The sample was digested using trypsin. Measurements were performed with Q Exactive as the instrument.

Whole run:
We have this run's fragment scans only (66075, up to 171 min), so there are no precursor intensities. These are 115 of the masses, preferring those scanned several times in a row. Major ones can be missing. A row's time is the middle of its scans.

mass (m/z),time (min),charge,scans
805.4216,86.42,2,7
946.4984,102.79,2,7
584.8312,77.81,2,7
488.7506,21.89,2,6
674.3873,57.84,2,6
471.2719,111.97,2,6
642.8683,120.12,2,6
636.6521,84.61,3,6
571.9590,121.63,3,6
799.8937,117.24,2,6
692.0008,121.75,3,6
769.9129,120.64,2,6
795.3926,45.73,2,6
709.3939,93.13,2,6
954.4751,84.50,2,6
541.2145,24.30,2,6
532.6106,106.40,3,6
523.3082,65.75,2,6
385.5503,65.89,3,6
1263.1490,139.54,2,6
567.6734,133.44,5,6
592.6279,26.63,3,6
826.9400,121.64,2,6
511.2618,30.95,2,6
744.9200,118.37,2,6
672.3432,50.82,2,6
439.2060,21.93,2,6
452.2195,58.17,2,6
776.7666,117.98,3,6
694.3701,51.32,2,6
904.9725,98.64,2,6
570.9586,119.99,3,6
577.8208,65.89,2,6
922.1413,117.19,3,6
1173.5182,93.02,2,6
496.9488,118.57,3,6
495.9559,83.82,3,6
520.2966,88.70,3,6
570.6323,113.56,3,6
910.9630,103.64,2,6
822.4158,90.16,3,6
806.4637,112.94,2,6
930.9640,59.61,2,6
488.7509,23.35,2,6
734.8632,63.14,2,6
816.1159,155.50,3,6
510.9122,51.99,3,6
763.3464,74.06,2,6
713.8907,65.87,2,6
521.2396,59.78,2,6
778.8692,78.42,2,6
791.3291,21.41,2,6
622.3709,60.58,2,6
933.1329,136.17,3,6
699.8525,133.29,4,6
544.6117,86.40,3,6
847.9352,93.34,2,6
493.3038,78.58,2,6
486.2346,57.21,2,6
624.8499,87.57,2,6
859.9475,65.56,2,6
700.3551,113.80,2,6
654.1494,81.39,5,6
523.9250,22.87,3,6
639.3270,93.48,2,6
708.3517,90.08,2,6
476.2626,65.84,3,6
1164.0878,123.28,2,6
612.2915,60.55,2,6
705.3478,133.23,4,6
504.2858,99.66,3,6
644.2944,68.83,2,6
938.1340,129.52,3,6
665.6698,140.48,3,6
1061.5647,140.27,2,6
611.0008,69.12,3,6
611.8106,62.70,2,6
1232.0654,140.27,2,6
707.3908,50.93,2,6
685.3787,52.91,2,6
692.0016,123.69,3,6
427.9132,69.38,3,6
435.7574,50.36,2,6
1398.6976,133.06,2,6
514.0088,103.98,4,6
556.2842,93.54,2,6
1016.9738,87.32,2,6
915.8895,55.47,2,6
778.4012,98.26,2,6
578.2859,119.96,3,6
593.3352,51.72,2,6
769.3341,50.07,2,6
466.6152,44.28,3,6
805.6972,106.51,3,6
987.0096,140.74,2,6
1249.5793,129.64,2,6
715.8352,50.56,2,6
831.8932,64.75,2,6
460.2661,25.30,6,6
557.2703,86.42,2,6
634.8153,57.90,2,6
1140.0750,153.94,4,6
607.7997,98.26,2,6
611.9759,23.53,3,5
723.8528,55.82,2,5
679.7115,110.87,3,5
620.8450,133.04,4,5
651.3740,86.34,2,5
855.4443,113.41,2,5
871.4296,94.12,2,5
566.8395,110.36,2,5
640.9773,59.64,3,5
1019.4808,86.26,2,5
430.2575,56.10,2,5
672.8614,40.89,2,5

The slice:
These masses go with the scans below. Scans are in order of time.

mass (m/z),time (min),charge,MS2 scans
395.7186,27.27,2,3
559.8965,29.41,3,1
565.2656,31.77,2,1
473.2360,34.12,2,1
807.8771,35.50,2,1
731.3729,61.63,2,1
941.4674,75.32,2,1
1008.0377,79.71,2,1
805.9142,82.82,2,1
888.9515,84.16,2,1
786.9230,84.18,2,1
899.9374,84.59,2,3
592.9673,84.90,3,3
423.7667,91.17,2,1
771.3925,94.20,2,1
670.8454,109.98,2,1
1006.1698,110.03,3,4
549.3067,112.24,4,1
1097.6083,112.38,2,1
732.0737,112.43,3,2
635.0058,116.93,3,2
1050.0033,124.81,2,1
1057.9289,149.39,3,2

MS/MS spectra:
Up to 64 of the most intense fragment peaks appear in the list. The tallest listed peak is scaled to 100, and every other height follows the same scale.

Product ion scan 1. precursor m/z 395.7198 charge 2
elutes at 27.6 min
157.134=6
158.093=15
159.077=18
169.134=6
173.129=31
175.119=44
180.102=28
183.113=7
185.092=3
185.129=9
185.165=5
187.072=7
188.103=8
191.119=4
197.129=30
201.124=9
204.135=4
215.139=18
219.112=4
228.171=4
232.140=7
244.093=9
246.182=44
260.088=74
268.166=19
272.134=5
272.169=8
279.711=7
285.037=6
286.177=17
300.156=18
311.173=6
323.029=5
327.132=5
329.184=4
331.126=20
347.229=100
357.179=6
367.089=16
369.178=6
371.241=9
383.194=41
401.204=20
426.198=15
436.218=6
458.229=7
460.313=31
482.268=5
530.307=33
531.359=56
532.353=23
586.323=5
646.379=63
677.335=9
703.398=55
Likeliest peptide: SGDAITVK, probability 99%
Marked peaks:
ion	m/z
y3	347.229
b3	260.088
y6	646.379
y7	703.398
y2	246.182
y4	460.313
internal TV-28	173.129
internal IT-18	197.129
b4	331.126
internal DAIT	401.204
internal AIT-18	268.166
internal DAI	300.156
internal DA-28	159.077
internal IT	215.139
internal AIT	286.177
b5-18	426.198
internal GDA	244.093
internal AI	185.129
internal TV	201.124
internal TV-18	183.113
internal DA	187.072
internal GDAI	357.179
internal AI-28	157.134
y2-18	228.171

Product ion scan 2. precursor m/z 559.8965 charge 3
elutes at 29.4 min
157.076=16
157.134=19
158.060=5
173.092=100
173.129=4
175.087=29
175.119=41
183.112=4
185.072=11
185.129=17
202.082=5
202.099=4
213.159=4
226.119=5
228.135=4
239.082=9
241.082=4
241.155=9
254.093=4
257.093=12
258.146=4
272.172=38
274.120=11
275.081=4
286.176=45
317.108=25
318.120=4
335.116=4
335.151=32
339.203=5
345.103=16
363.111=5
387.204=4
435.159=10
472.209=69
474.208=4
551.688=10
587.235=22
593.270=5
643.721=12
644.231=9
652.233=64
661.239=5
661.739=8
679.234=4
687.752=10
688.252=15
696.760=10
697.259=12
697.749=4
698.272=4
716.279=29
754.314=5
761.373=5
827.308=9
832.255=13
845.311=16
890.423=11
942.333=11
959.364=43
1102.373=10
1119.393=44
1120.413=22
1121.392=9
Likeliest peptide: TALAW(ox)C(cam)NEEDHC(cam)R, probability 90%
Marked peaks:
ion	m/z
b2	173.092
y3	472.209
y9-18^2+	652.233
b3	286.176
y8	1119.393
y7	959.364
y1	175.119
y2	335.151
y5	716.279
y4	587.235
internal AL-28	157.134
internal AL	185.129
y10-18^2+ 13C	688.252
y10^2+ 13C	697.259
y7-17	942.333
internal AW(ox)	274.120
y8-17	1102.373
y10^2+	696.760
y10-18^2+	687.752
y8-17^2+	551.688
y6-18	827.308
y9^2+	661.239
b4-18	339.203
internal W(ox)C(cam)	363.111
internal C(cam)N	275.081
internal LAW(ox)	387.204
internal W(ox)C(cam)-28	335.116
y2-17	318.120
y5-18	698.272

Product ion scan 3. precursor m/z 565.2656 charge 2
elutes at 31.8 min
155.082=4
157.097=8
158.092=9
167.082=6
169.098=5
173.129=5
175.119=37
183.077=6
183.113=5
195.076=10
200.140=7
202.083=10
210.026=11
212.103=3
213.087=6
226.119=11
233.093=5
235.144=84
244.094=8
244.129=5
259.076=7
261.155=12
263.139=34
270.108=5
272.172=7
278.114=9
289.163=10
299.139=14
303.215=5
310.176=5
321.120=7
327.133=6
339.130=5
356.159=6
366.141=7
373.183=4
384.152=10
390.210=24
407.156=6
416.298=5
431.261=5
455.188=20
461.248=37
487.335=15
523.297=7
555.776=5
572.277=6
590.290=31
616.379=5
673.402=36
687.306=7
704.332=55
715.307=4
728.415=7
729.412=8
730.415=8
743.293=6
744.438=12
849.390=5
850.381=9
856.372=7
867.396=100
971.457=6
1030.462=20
Likeliest peptide: VYYNEATGGR, probability 99%
Marked peaks:
ion	m/z
y8	867.396
a2	235.144
y7	704.332
y5	461.248
y1	175.119
b2	263.139
y6	590.290
y4	390.210
y9	1030.462
internal YY-28	299.139
y3	289.163
y1-17	158.092
internal YN	278.114
internal NE	244.094
y7-17	687.306
y6-18	572.277
internal YNE	407.156
internal YY	327.133
y8-18	849.390
y4-17	373.183

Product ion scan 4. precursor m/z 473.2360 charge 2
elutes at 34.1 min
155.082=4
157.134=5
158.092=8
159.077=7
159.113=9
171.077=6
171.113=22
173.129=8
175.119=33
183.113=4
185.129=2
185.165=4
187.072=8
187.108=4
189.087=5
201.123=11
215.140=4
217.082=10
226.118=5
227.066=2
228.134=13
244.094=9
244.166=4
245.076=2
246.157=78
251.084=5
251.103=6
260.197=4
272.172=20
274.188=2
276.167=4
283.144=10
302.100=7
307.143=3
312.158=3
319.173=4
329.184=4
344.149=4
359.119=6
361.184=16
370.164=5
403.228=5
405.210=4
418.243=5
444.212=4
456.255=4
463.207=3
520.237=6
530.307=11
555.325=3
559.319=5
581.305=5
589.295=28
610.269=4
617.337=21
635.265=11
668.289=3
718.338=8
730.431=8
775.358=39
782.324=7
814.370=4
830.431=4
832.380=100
Likeliest peptide: LGGEDIDAR, probability 99%
Marked peaks:
ion	m/z
y8	832.380
y2	246.157
y7	775.358
y1	175.119
y5	589.295
b2	171.113
y3	361.184
b3	228.134
internal ED-28	217.082
internal GGE	244.094
y1-17	158.092
internal GE	187.072
y6	718.338
internal GE-28	159.077
internal GED	302.100
internal GGED	359.119
y8-18	814.370
y4-18	456.255
internal ED-18	227.066
internal ED	245.076

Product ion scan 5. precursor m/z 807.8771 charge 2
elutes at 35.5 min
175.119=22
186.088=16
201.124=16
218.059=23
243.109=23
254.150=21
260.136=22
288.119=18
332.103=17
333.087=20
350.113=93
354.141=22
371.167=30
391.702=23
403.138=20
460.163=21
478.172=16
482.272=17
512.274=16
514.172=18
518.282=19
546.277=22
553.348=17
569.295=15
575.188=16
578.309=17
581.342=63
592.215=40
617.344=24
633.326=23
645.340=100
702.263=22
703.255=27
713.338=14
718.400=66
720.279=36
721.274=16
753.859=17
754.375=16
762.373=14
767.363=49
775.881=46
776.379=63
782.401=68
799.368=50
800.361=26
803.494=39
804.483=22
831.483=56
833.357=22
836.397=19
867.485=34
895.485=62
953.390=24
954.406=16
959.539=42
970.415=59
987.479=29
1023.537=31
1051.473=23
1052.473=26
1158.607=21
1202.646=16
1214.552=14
Likeliest peptide: M(ox)REILHVQGGQC(cam)GN, probability 65%
Marked peaks:
ion	m/z
y3	350.113
prec-64^2+ 13C	776.379
b7	895.485
b7-64	831.483
prec-17^2+	799.368
prec-64^2+	775.881
b8-64	959.539
y6	592.215
y7	720.279
a7	867.485
b8	1023.537
internal QGGQ	371.167
y7-17	703.255
internal QGG	243.109
b11^2+	633.326
b4	546.277
y4-18	460.163
internal GGQC(cam)	403.138
y3-17	333.087
b4-64	482.272
y3-18	332.103
b8^2+	512.274
y6-17	575.188
y4	478.172
b10^2+	569.295
b12^2+	713.338

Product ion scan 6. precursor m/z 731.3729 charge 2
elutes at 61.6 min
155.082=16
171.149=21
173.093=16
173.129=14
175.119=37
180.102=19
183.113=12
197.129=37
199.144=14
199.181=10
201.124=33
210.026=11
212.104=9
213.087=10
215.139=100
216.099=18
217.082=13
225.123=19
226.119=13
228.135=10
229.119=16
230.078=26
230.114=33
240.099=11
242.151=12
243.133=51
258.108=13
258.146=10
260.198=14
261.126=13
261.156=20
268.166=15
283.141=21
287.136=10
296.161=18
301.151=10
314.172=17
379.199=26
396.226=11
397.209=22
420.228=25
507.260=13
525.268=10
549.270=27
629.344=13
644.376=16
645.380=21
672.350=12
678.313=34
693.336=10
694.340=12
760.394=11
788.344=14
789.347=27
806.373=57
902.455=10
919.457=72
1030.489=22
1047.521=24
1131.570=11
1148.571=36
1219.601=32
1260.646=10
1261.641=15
Likeliest peptide: ELATQIQEEC(cam)IK, probability 99%
Marked peaks:
ion	m/z
a2	215.139
y7	919.457
y6	806.373
b2	243.133
y9	1148.571
y5	678.313
internal TQ	230.114
y10	1219.601
y4	549.270
y6-17	789.347
y3	420.228
y8	1047.521
b4-18	397.209
y8-17	1030.489
internal ATQ-18	283.141
b2-18	225.123
b3-18	296.161
b3	314.172
internal AT-18	155.082
internal AT	173.093
y2	260.198
internal QE	258.108
internal QI	242.151
internal QE-18	240.099
b5-18	525.268
internal ATQ	301.151
internal TQ-18	212.104

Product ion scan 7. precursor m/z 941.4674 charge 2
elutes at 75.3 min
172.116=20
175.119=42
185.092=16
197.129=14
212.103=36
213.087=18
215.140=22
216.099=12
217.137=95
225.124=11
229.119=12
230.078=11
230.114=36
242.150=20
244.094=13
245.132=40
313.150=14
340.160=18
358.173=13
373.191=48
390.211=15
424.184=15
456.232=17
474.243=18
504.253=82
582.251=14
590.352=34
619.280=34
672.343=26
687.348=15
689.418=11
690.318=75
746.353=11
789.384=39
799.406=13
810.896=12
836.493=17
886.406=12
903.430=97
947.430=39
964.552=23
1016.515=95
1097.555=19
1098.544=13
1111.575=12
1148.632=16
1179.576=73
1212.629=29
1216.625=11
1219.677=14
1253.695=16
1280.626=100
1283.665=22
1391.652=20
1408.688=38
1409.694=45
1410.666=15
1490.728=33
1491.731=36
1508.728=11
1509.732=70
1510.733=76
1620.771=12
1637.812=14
Likeliest peptide: MIQTQTYLNVADNSGAR, probability 99%
Marked peaks:
ion	m/z
y12	1280.626
y9	903.430
y10	1016.515
a2	217.137
y5	504.253
y14 13C	1510.733
y7	690.318
y11	1179.576
y14	1509.732
b3	373.191
y13 13C	1409.694
y1	175.119
b2	245.132
y8	789.384
y13	1408.688
internal QT	230.114
internal QT-18	212.103
y14-18	1491.731
y6	619.280
internal IQ	242.150
y13-17	1391.652
internal QTQ-18	340.160
b4	474.243
b4-18	456.232
y4	390.211
internal QTQ	358.173
y15-17	1620.771
internal SGA	216.099
y9-17	886.406
internal DN	230.078

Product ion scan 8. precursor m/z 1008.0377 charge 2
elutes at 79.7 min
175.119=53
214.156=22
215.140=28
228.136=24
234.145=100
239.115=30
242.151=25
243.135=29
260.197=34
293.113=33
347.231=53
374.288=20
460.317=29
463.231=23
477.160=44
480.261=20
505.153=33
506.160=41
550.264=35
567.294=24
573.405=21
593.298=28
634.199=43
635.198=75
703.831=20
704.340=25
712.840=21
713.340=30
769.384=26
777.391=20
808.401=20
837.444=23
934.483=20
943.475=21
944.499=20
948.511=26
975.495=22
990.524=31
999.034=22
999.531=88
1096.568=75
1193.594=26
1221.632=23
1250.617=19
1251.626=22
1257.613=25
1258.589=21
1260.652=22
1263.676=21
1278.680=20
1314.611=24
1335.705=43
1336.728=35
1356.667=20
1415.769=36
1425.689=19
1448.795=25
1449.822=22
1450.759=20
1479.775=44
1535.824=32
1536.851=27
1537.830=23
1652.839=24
Likeliest peptide: QITHSLGGGTGSGMGTLLISK, probability 95%; QLTHSLGGGTGSGMGTLLLSK, probability 5%
I/L variants: identical fragment masses.
Marked peaks, taking the likeliest candidate:
ion	m/z
y2	234.145
prec-17^2+	999.531
y3	347.231
y15	1335.705
b5-17	550.264
y17	1535.824
b16-17^2+	713.340
y4	460.317
b17-18^2+	769.384
b2	242.151
y16	1448.795
internal LGG	228.136
b5	567.294
b4-17	463.231
prec-18^2+	999.034
a2	214.156
y14-18	1260.652
y5	573.405
b16-18^2+	712.840
b4	480.261
y14	1278.680
b10-18	934.483
b8-17	777.391

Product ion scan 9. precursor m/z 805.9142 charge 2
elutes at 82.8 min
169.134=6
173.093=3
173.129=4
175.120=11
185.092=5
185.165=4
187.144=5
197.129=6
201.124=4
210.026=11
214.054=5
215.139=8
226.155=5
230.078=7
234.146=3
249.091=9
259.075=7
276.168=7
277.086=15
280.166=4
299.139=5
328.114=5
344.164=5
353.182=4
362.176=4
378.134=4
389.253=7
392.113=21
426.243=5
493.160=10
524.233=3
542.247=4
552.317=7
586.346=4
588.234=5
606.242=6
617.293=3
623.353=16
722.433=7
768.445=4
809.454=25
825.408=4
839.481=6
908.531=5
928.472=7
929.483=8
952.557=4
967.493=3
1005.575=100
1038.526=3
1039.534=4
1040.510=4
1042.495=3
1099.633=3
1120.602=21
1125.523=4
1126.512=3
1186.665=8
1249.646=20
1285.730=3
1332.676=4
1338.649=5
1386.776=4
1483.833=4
Likeliest peptide: LTM(ox)EDPVSVAYITR, probability 99%
Marked peaks:
ion	m/z
y9	1005.575
y7	809.454
y10	1120.602
internal M(ox)ED	392.113
y11	1249.646
y5	623.353
internal M(ox)E	277.086
y1	175.120
internal TM(ox)ED	493.160
internal TM(ox)	249.091
b2	215.139
y3	389.253
y2	276.168
internal M(ox)E-18	259.075
y4	552.317
b5	606.242
b2-18	197.129
y8	908.531
a2	187.144
b3-18	344.164
b5-18	588.234
b5-64	542.247
b3	362.176
internal TM(ox)E	378.134
y12-64	1332.676

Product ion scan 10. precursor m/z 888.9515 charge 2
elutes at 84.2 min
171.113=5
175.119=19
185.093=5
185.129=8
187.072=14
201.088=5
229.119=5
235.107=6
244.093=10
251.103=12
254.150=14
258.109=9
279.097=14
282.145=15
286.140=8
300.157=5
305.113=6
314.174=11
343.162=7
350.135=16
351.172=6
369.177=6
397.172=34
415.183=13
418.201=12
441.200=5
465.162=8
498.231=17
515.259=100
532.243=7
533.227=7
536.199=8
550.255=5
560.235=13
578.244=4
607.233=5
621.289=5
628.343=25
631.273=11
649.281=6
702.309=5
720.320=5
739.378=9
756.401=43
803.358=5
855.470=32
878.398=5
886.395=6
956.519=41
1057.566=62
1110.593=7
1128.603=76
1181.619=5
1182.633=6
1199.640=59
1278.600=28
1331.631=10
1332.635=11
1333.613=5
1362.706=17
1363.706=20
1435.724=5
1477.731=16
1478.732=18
Likeliest peptide: EGLDYAATTVQLPGGER, probability 99%
Marked peaks:
ion	m/z
y5	515.259
y11	1128.603
y10	1057.566
y12	1199.640
y7	756.401
y9	956.519
b4-18	397.172
y8	855.470
y6	628.343
y13 13C	1363.706
y1	175.119
y14 13C	1478.732
y13	1362.706
y5-17	498.231
internal DYA	350.135
y14	1477.731
b3-18	282.145
b2	187.072
internal DY	279.097
b4	415.183
b5-18	560.235
y4	418.201
internal DY-28	251.103
b6-18	631.273
internal GGE	244.093
internal GLD	286.140
y11-18	1110.593
internal YA	235.107
b6	649.281
y12-18 13C	1182.633
internal LD	229.119
y12-18	1181.619
a5	550.255
b8-18	803.358
b3	300.157
a6	621.289
b7	720.320
b7-18	702.309
internal GL	171.113
b5	578.244

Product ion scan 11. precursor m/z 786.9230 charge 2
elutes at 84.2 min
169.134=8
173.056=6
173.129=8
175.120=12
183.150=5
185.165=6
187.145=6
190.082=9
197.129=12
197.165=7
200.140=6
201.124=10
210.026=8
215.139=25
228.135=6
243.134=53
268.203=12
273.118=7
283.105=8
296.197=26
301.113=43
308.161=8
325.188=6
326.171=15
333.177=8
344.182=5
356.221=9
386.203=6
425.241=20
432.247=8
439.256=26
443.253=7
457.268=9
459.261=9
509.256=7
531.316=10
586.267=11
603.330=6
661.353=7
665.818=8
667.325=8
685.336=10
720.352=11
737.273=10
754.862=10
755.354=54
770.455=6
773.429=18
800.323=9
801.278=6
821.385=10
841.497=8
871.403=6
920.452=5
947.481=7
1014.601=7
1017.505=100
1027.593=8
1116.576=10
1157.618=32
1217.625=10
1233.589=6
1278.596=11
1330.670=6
Likeliest peptide: IELTVPVC(cam)TQVGEK, probability 99%
Marked peaks:
ion	m/z
y9	1017.505
b2	243.134
b4-18	439.256
internal VPV	296.197
a2	215.139
internal ELT-18	326.171
internal PVC(cam)TQ	586.267
internal PVC(cam)TQV	685.336
y10	1116.576
y7	821.385
y11	1217.625
b4	457.268
b3	356.221
y3	333.177
y4	432.247
y9^2+	509.256
y6	661.353
internal ELTV	443.253
internal TQVG	386.203
internal ELT	344.182
y8	920.452

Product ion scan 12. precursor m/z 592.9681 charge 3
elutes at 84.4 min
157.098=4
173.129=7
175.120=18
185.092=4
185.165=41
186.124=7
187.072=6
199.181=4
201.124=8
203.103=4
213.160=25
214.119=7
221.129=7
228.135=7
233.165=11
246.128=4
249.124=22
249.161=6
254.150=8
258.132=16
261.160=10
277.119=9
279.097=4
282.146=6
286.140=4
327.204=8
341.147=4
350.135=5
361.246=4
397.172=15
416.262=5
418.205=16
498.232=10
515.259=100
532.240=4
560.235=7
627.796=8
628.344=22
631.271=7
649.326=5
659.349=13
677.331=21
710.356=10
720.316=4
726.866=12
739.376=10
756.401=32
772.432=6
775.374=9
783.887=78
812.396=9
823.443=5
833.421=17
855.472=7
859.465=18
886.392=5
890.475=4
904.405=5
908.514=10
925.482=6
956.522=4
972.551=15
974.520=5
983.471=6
Same neutral mass as scan 10, in a different charge state and at about the same time. Recurring here: scan 10's b7, y1, y4, y5, y6, y7, y8 and y9.
Likeliest peptide: EGLDYAATTVQLPGGER, probability 99%
Marked peaks:
ion	m/z
y5	515.259
y7	756.401
y5-18^2+	249.124
y6	628.344
y1	175.120
y4	418.205
y5^2+	258.132
b4-18	397.172
y5-17	498.232
y14^2+	739.376
b6-18	631.271
b5-18	560.235
y8	855.472
b3-18	282.146
b2	187.072
internal DYA	350.135
b9-18	904.405
y9	956.522
internal GLD	286.140
b7	720.316
internal PGGE	341.147

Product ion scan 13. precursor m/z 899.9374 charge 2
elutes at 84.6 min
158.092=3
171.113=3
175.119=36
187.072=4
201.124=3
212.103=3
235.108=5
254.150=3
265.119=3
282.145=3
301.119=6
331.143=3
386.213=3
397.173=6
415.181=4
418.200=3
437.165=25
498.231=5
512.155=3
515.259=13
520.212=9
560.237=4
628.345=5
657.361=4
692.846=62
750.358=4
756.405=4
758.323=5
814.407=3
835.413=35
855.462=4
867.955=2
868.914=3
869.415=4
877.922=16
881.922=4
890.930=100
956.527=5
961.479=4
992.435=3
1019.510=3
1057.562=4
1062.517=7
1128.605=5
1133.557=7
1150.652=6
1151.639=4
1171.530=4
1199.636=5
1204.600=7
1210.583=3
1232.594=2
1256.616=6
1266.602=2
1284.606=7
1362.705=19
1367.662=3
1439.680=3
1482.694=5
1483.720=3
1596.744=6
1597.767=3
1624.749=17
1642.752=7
Likeliest peptide: not identified

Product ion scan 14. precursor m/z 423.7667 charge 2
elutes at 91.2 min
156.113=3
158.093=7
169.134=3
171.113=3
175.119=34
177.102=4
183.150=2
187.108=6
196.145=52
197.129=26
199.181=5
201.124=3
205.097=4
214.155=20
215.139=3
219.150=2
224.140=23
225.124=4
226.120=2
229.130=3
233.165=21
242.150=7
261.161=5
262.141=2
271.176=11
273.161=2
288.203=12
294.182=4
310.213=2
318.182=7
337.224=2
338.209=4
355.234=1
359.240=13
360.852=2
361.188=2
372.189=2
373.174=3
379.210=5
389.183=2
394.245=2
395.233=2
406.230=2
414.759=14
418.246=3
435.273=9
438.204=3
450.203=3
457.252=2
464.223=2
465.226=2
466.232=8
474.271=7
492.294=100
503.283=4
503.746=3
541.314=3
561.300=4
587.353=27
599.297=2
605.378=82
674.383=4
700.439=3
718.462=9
Likeliest peptide: QLIGFIR, probability 30%; QLLGFLR, probability 30%; QILGFIR, probability 30%
I/L variants: identical fragment masses.
Marked peaks, taking the likeliest candidate:
ion	m/z
y4	492.294
y5	605.378
y1	175.119
b2-18	224.140
internal FI-28	233.165
a2	214.155
prec-18^2+	414.759
y2	288.203
y2-17	271.176
y3	435.273
y6	718.462
b2	242.150
y1-17	158.093
internal IGF	318.182
internal FI	261.161
b2-17	225.124
internal GF	205.097
b3-17	338.209
internal GF-28	177.102
internal IG	171.113
y3-17	418.246
b5-18	541.314
b4-17	395.233
b3-18	337.224
b4-18	394.245
b3	355.234

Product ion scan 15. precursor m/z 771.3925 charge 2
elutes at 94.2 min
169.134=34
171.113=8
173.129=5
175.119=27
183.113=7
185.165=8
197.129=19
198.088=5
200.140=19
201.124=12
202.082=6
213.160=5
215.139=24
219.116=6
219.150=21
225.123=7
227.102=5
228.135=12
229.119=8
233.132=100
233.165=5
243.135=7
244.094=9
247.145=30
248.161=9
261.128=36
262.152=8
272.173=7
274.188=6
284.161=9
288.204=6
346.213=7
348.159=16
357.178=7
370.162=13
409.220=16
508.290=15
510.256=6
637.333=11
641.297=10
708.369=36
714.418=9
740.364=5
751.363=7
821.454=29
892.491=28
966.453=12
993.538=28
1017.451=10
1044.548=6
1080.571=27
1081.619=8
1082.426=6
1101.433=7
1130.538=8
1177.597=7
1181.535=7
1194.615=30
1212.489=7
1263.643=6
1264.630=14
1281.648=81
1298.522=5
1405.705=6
Likeliest peptide: M(ox)ISNSTAIAEVFSR, probability 99%
Marked peaks:
ion	m/z
a2	233.132
y12	1281.648
b2	261.128
y6	708.369
internal VF	247.145
y11	1194.615
y7	821.454
y8	892.491
y9	993.538
y1	175.119
y10	1080.571
internal VF-28	219.150
b2-64	197.129
y3	409.220
b3	348.159
y4	508.290
y12-17	1264.630
internal IS	201.124
y5	637.333
b10-17	1017.451
b3-64	284.161
internal EV	229.119
y2	262.152
y11-17	1177.597
internal IS-18	183.113
y12-18	1263.643
internal SN	202.082
internal IS-28	173.129

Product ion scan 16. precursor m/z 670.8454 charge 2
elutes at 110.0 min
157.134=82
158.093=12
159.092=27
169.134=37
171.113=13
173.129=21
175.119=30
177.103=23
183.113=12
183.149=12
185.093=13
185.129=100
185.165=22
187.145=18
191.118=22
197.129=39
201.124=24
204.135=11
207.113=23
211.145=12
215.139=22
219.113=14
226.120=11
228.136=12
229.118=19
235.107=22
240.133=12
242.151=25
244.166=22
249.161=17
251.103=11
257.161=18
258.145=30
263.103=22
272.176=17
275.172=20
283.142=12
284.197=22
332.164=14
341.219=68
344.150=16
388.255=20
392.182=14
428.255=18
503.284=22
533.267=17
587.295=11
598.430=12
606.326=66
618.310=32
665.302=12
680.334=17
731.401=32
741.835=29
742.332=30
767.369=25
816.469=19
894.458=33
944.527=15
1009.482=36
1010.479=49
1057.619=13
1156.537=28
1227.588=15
Likeliest peptide: LAFDYLDDLQK, probability 99%
Marked peaks:
ion	m/z
b2	185.129
a2	157.134
y8	1009.482
y7	894.458
y6	731.401
y5	618.310
y2-17	258.145
y4	503.284
y3	388.255
y2	275.172
y2-18	257.161
y10	1227.588
internal DYL	392.182

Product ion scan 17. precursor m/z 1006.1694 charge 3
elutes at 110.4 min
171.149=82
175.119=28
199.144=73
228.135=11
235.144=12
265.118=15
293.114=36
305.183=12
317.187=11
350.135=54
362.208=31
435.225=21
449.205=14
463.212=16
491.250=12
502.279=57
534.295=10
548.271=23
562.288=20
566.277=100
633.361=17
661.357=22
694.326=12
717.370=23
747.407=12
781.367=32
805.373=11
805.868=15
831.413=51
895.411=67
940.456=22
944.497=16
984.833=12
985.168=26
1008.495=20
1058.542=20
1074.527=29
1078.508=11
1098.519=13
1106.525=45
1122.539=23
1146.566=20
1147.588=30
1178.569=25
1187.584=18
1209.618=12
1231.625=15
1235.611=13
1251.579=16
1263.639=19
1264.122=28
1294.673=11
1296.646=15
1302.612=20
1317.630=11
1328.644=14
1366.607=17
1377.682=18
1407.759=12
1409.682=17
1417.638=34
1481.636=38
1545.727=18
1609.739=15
Likeliest peptide: no reliable match

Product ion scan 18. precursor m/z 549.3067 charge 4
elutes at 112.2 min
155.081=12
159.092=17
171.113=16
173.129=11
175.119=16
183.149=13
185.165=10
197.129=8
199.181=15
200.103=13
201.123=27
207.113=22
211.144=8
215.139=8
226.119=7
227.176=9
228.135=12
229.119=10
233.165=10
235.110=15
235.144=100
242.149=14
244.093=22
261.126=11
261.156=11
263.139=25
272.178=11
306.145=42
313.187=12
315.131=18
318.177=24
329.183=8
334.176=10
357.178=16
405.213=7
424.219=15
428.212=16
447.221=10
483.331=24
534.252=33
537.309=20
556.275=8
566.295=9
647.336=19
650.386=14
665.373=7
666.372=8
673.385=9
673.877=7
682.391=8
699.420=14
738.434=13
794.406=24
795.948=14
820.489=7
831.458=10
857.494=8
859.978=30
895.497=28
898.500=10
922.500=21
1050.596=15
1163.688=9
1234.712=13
Likeliest peptide: AAYVAGADLQALKKFISEGNK, probability 99%
Marked peaks:
ion	m/z
b3	306.145
y5	534.252
y16^2+	859.978
y17^2+	895.497
y3	318.177
y7	794.406
internal GAD	244.093
y8	922.500
y6	647.336
internal AGAD	315.131
internal DLQ	357.178
internal ADLQ	428.212
y9	1050.596
y14^2+	795.948
y13^2+	738.434
y11	1234.712
internal AGA	200.103
internal VAG	228.135
internal LQA	313.187
y2	261.156
y15^2+	831.458
y4	447.221
internal AYV	334.176
y10	1163.688
b4	405.213

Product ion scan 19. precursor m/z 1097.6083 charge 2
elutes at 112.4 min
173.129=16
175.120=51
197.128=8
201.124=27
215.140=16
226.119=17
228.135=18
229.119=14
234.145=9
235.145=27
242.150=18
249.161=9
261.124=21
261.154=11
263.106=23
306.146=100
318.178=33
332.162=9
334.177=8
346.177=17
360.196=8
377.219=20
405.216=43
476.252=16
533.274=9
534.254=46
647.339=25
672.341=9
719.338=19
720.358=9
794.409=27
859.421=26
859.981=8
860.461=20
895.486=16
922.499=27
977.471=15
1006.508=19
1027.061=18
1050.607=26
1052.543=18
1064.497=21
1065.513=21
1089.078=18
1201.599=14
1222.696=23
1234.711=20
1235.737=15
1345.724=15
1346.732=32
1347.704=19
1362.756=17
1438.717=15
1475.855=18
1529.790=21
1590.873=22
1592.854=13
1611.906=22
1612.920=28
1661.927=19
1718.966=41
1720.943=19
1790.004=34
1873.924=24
The same neutral mass as scan 18, at another charge and at about the same time. Recurring here: scan 18's y5, y6, y7, y8, y9, y11, y16^2+ and y17^2+.
Likeliest peptide: AAYVAGADLQALKKFISEGNK, probability 99%
Marked peaks:
ion	m/z
b3	306.146
y5	534.254
b4	405.216
y16	1718.966
y17	1790.004
y3	318.178
y8	922.499
internal IS	201.124
y7	794.409
y9	1050.607
y6	647.339
y14	1590.873
a4	377.219
y11	1234.711
b8	719.338
y15	1661.927
y13	1475.855
internal VAG	228.135
prec-17^2+	1089.078
internal LQ	242.150
y12	1362.756
b5	476.252
y17^2+	895.486
internal IS-28	173.129
y12-17	1345.724
internal DL	229.119
y2	261.154
b6	533.274
y16^2+	859.981
internal AYV	334.177

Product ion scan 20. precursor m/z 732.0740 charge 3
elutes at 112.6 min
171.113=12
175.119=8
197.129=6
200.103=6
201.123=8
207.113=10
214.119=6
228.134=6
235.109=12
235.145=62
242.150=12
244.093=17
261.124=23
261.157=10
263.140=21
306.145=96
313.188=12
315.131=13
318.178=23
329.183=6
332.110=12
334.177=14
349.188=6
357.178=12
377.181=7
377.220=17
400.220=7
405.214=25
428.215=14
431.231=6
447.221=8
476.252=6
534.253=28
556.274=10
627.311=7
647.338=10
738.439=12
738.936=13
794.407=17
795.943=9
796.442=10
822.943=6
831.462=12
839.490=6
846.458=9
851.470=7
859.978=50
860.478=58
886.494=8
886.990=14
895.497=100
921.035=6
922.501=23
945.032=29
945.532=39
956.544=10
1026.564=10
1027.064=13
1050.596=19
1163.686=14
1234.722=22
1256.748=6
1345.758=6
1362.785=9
Same neutral mass as scan 19, at another charge and at about the same time. The peaks in common include that scan's y6, y7, y8, y9, y11, y12, y16^2+ and y17^2+.
Likeliest peptide: AAYVAGADLQALKKFISEGNK, probability 99%
Marked peaks:
ion	m/z
y17^2+	895.497
b3	306.145
internal YV-28	235.145
y16^2+ 13C	860.478
y16^2+	859.978
y18^2+ 13C	945.532
y18^2+	945.032
y5	534.253
b4	405.214
y3	318.178
y8	922.501
y11	1234.722
internal YV	263.140
y9	1050.596
internal GAD	244.093
a4	377.220
y7	794.407
y17-17^2+	886.990
internal AYV	334.177
internal ADLQ	428.215
y10	1163.686
internal AGAD	315.131
y13^2+ 13C	738.936
y19^2+ 13C	1027.064
internal DLQ	357.178
y15^2+	831.462
y13^2+	738.439
internal AY	235.109
internal VA	171.113
internal LQA	313.188
internal LQ	242.150
y2	261.157
y6	647.338
y14^2+ 13C	796.442
internal AY-28	207.113
y19^2+	1026.564
y14^2+	795.943
y12	1362.785
y17-18^2+	886.494
internal IS	201.123
y4	447.221
y16-17^2+	851.470
internal VAG	228.134
internal QA	200.103
b5	476.252
y12-17	1345.758

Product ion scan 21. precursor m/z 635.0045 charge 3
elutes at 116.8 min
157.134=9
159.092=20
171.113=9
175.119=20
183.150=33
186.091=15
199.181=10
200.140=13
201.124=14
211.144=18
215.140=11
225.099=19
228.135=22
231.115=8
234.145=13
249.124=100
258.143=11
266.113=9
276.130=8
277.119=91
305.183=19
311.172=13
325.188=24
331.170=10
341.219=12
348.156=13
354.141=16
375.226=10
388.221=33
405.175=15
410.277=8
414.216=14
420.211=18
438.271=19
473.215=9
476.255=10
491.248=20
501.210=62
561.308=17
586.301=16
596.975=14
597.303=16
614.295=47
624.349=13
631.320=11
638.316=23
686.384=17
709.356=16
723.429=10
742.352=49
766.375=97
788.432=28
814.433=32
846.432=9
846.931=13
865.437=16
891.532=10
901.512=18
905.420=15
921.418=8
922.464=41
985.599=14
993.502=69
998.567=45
Likeliest peptide: HSEFIQYPINLWVEK, probability 99%
Marked peaks:
ion	m/z
b4	501.210
b6	742.352
b5	614.295
y8	998.567
y6	788.432
internal PIN	325.188
imm W	159.092
b2	225.099
internal PINL	438.271
y7	901.512
y4	561.308
a5	586.301
b3	354.141
b7	905.420
internal NLW	414.216
internal PINLW	624.349
internal INL	341.219
y2-18	258.143
y3	375.226
a4	473.215

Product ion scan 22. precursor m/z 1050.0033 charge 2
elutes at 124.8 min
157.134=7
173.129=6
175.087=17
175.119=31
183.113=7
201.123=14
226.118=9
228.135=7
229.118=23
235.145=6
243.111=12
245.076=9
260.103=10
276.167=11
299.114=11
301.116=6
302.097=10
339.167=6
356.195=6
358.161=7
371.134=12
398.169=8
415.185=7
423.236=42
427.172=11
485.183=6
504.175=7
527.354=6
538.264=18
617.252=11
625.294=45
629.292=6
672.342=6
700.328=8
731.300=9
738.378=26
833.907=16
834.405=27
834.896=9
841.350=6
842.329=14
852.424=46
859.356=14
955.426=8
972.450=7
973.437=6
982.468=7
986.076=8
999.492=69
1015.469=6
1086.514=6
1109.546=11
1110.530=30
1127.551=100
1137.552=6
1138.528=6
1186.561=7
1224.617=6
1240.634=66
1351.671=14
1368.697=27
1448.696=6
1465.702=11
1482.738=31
Likeliest peptide: LDEGW(ox)NQIQFNLSDFTR, probability 75%
Marked peaks:
ion	m/z
y9	1127.551
y8	999.492
y10	1240.634
y7	852.424
y5	625.294
y3	423.236
y12	1482.738
y1	175.119
y9-17	1110.530
y11	1368.697
y7-18	834.405
y6	738.378
b2	229.118
y4	538.264
y13-18^2+	833.907
b7-17	842.329
y11-17	1351.671
b7	859.356
a2	201.123
internal NQ	243.111
y9-18	1109.546
b5	617.252
y2	276.167
y12-17	1465.702
internal GW(ox)	260.103
internal DEG	302.097
b6	731.300
internal DE	245.076
b8-17	955.426
b8	972.450
b4	415.185
internal NL	228.135
b3	358.161
internal DEGW(ox)	504.175
y8-17	982.468
internal NQI	356.195
b7-18	841.350

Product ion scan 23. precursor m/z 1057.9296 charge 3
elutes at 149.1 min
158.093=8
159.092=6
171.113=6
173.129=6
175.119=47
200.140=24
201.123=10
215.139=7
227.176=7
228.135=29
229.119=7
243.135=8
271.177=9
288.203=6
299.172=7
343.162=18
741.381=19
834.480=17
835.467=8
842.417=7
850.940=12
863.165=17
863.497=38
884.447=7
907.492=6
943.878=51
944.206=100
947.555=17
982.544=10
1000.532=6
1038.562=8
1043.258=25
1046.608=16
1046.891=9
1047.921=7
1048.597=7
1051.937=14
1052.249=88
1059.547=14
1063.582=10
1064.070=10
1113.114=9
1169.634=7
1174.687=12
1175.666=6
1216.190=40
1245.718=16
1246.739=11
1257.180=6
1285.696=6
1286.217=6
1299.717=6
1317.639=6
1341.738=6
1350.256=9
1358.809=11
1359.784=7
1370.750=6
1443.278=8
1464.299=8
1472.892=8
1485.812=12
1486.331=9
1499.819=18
Likeliest peptide: NLDIERPTYTNLNRLIAQVISSLTASLR, probability 90%
Marked peaks:
ion	m/z
prec-17^3+	1052.249
y1	175.119
y22^2+	1216.190
b2	228.135
a2	200.140
b6	741.381
b3	343.162
y8	834.480
y9	947.555
y10	1046.608
y12	1245.718
prec-18^3+	1051.937
b14^2+	850.940
y11	1174.687
y13	1358.809
b18^2+	1063.582
internal IS	201.123
b19^2+	1113.114
y24-17^2+	1350.256
y2-17	271.177
internal IE	243.135
y1-17	158.093
y26-17^2+	1464.299
b20^2+	1169.634
b14-17^2+	842.417
internal LD	229.119
internal LI	227.176
internal AQV	299.172
internal LT	215.139
b11	1317.639
b15^2+	907.492
y2	288.203
internal IS-28	173.129

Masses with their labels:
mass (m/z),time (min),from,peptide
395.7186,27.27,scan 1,SGDAITVK
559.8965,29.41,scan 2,TALAW(ox)C(cam)NEEDHC(cam)R
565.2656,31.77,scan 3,VYYNEATGGR
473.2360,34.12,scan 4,LGGEDIDAR
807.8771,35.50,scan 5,M(ox)REILHVQGGQC(cam)GN (uncertain)
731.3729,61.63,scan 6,ELATQIQEEC(cam)IK
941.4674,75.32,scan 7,MIQTQTYLNVADNSGAR
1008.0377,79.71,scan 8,QITHSLGGGTGSGMGTLLISK
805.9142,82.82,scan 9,LTM(ox)EDPVSVAYITR
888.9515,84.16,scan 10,EGLDYAATTVQLPGGER
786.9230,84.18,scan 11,IELTVPVC(cam)TQVGEK
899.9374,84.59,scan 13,no label
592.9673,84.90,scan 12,EGLDYAATTVQLPGGER
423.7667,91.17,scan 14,QLIGFIR (I or L uncertain)
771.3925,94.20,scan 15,M(ox)ISNSTAIAEVFSR
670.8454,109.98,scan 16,LAFDYLDDLQK
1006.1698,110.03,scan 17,no label
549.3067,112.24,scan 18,AAYVAGADLQALKKFISEGNK
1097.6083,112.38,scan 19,AAYVAGADLQALKKFISEGNK
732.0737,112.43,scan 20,AAYVAGADLQALKKFISEGNK
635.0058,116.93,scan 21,HSEFIQYPINLWVEK
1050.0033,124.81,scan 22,LDEGW(ox)NQIQFNLSDFTR (uncertain)
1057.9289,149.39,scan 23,NLDIERPTYTNLNRLIAQVISSLTASLR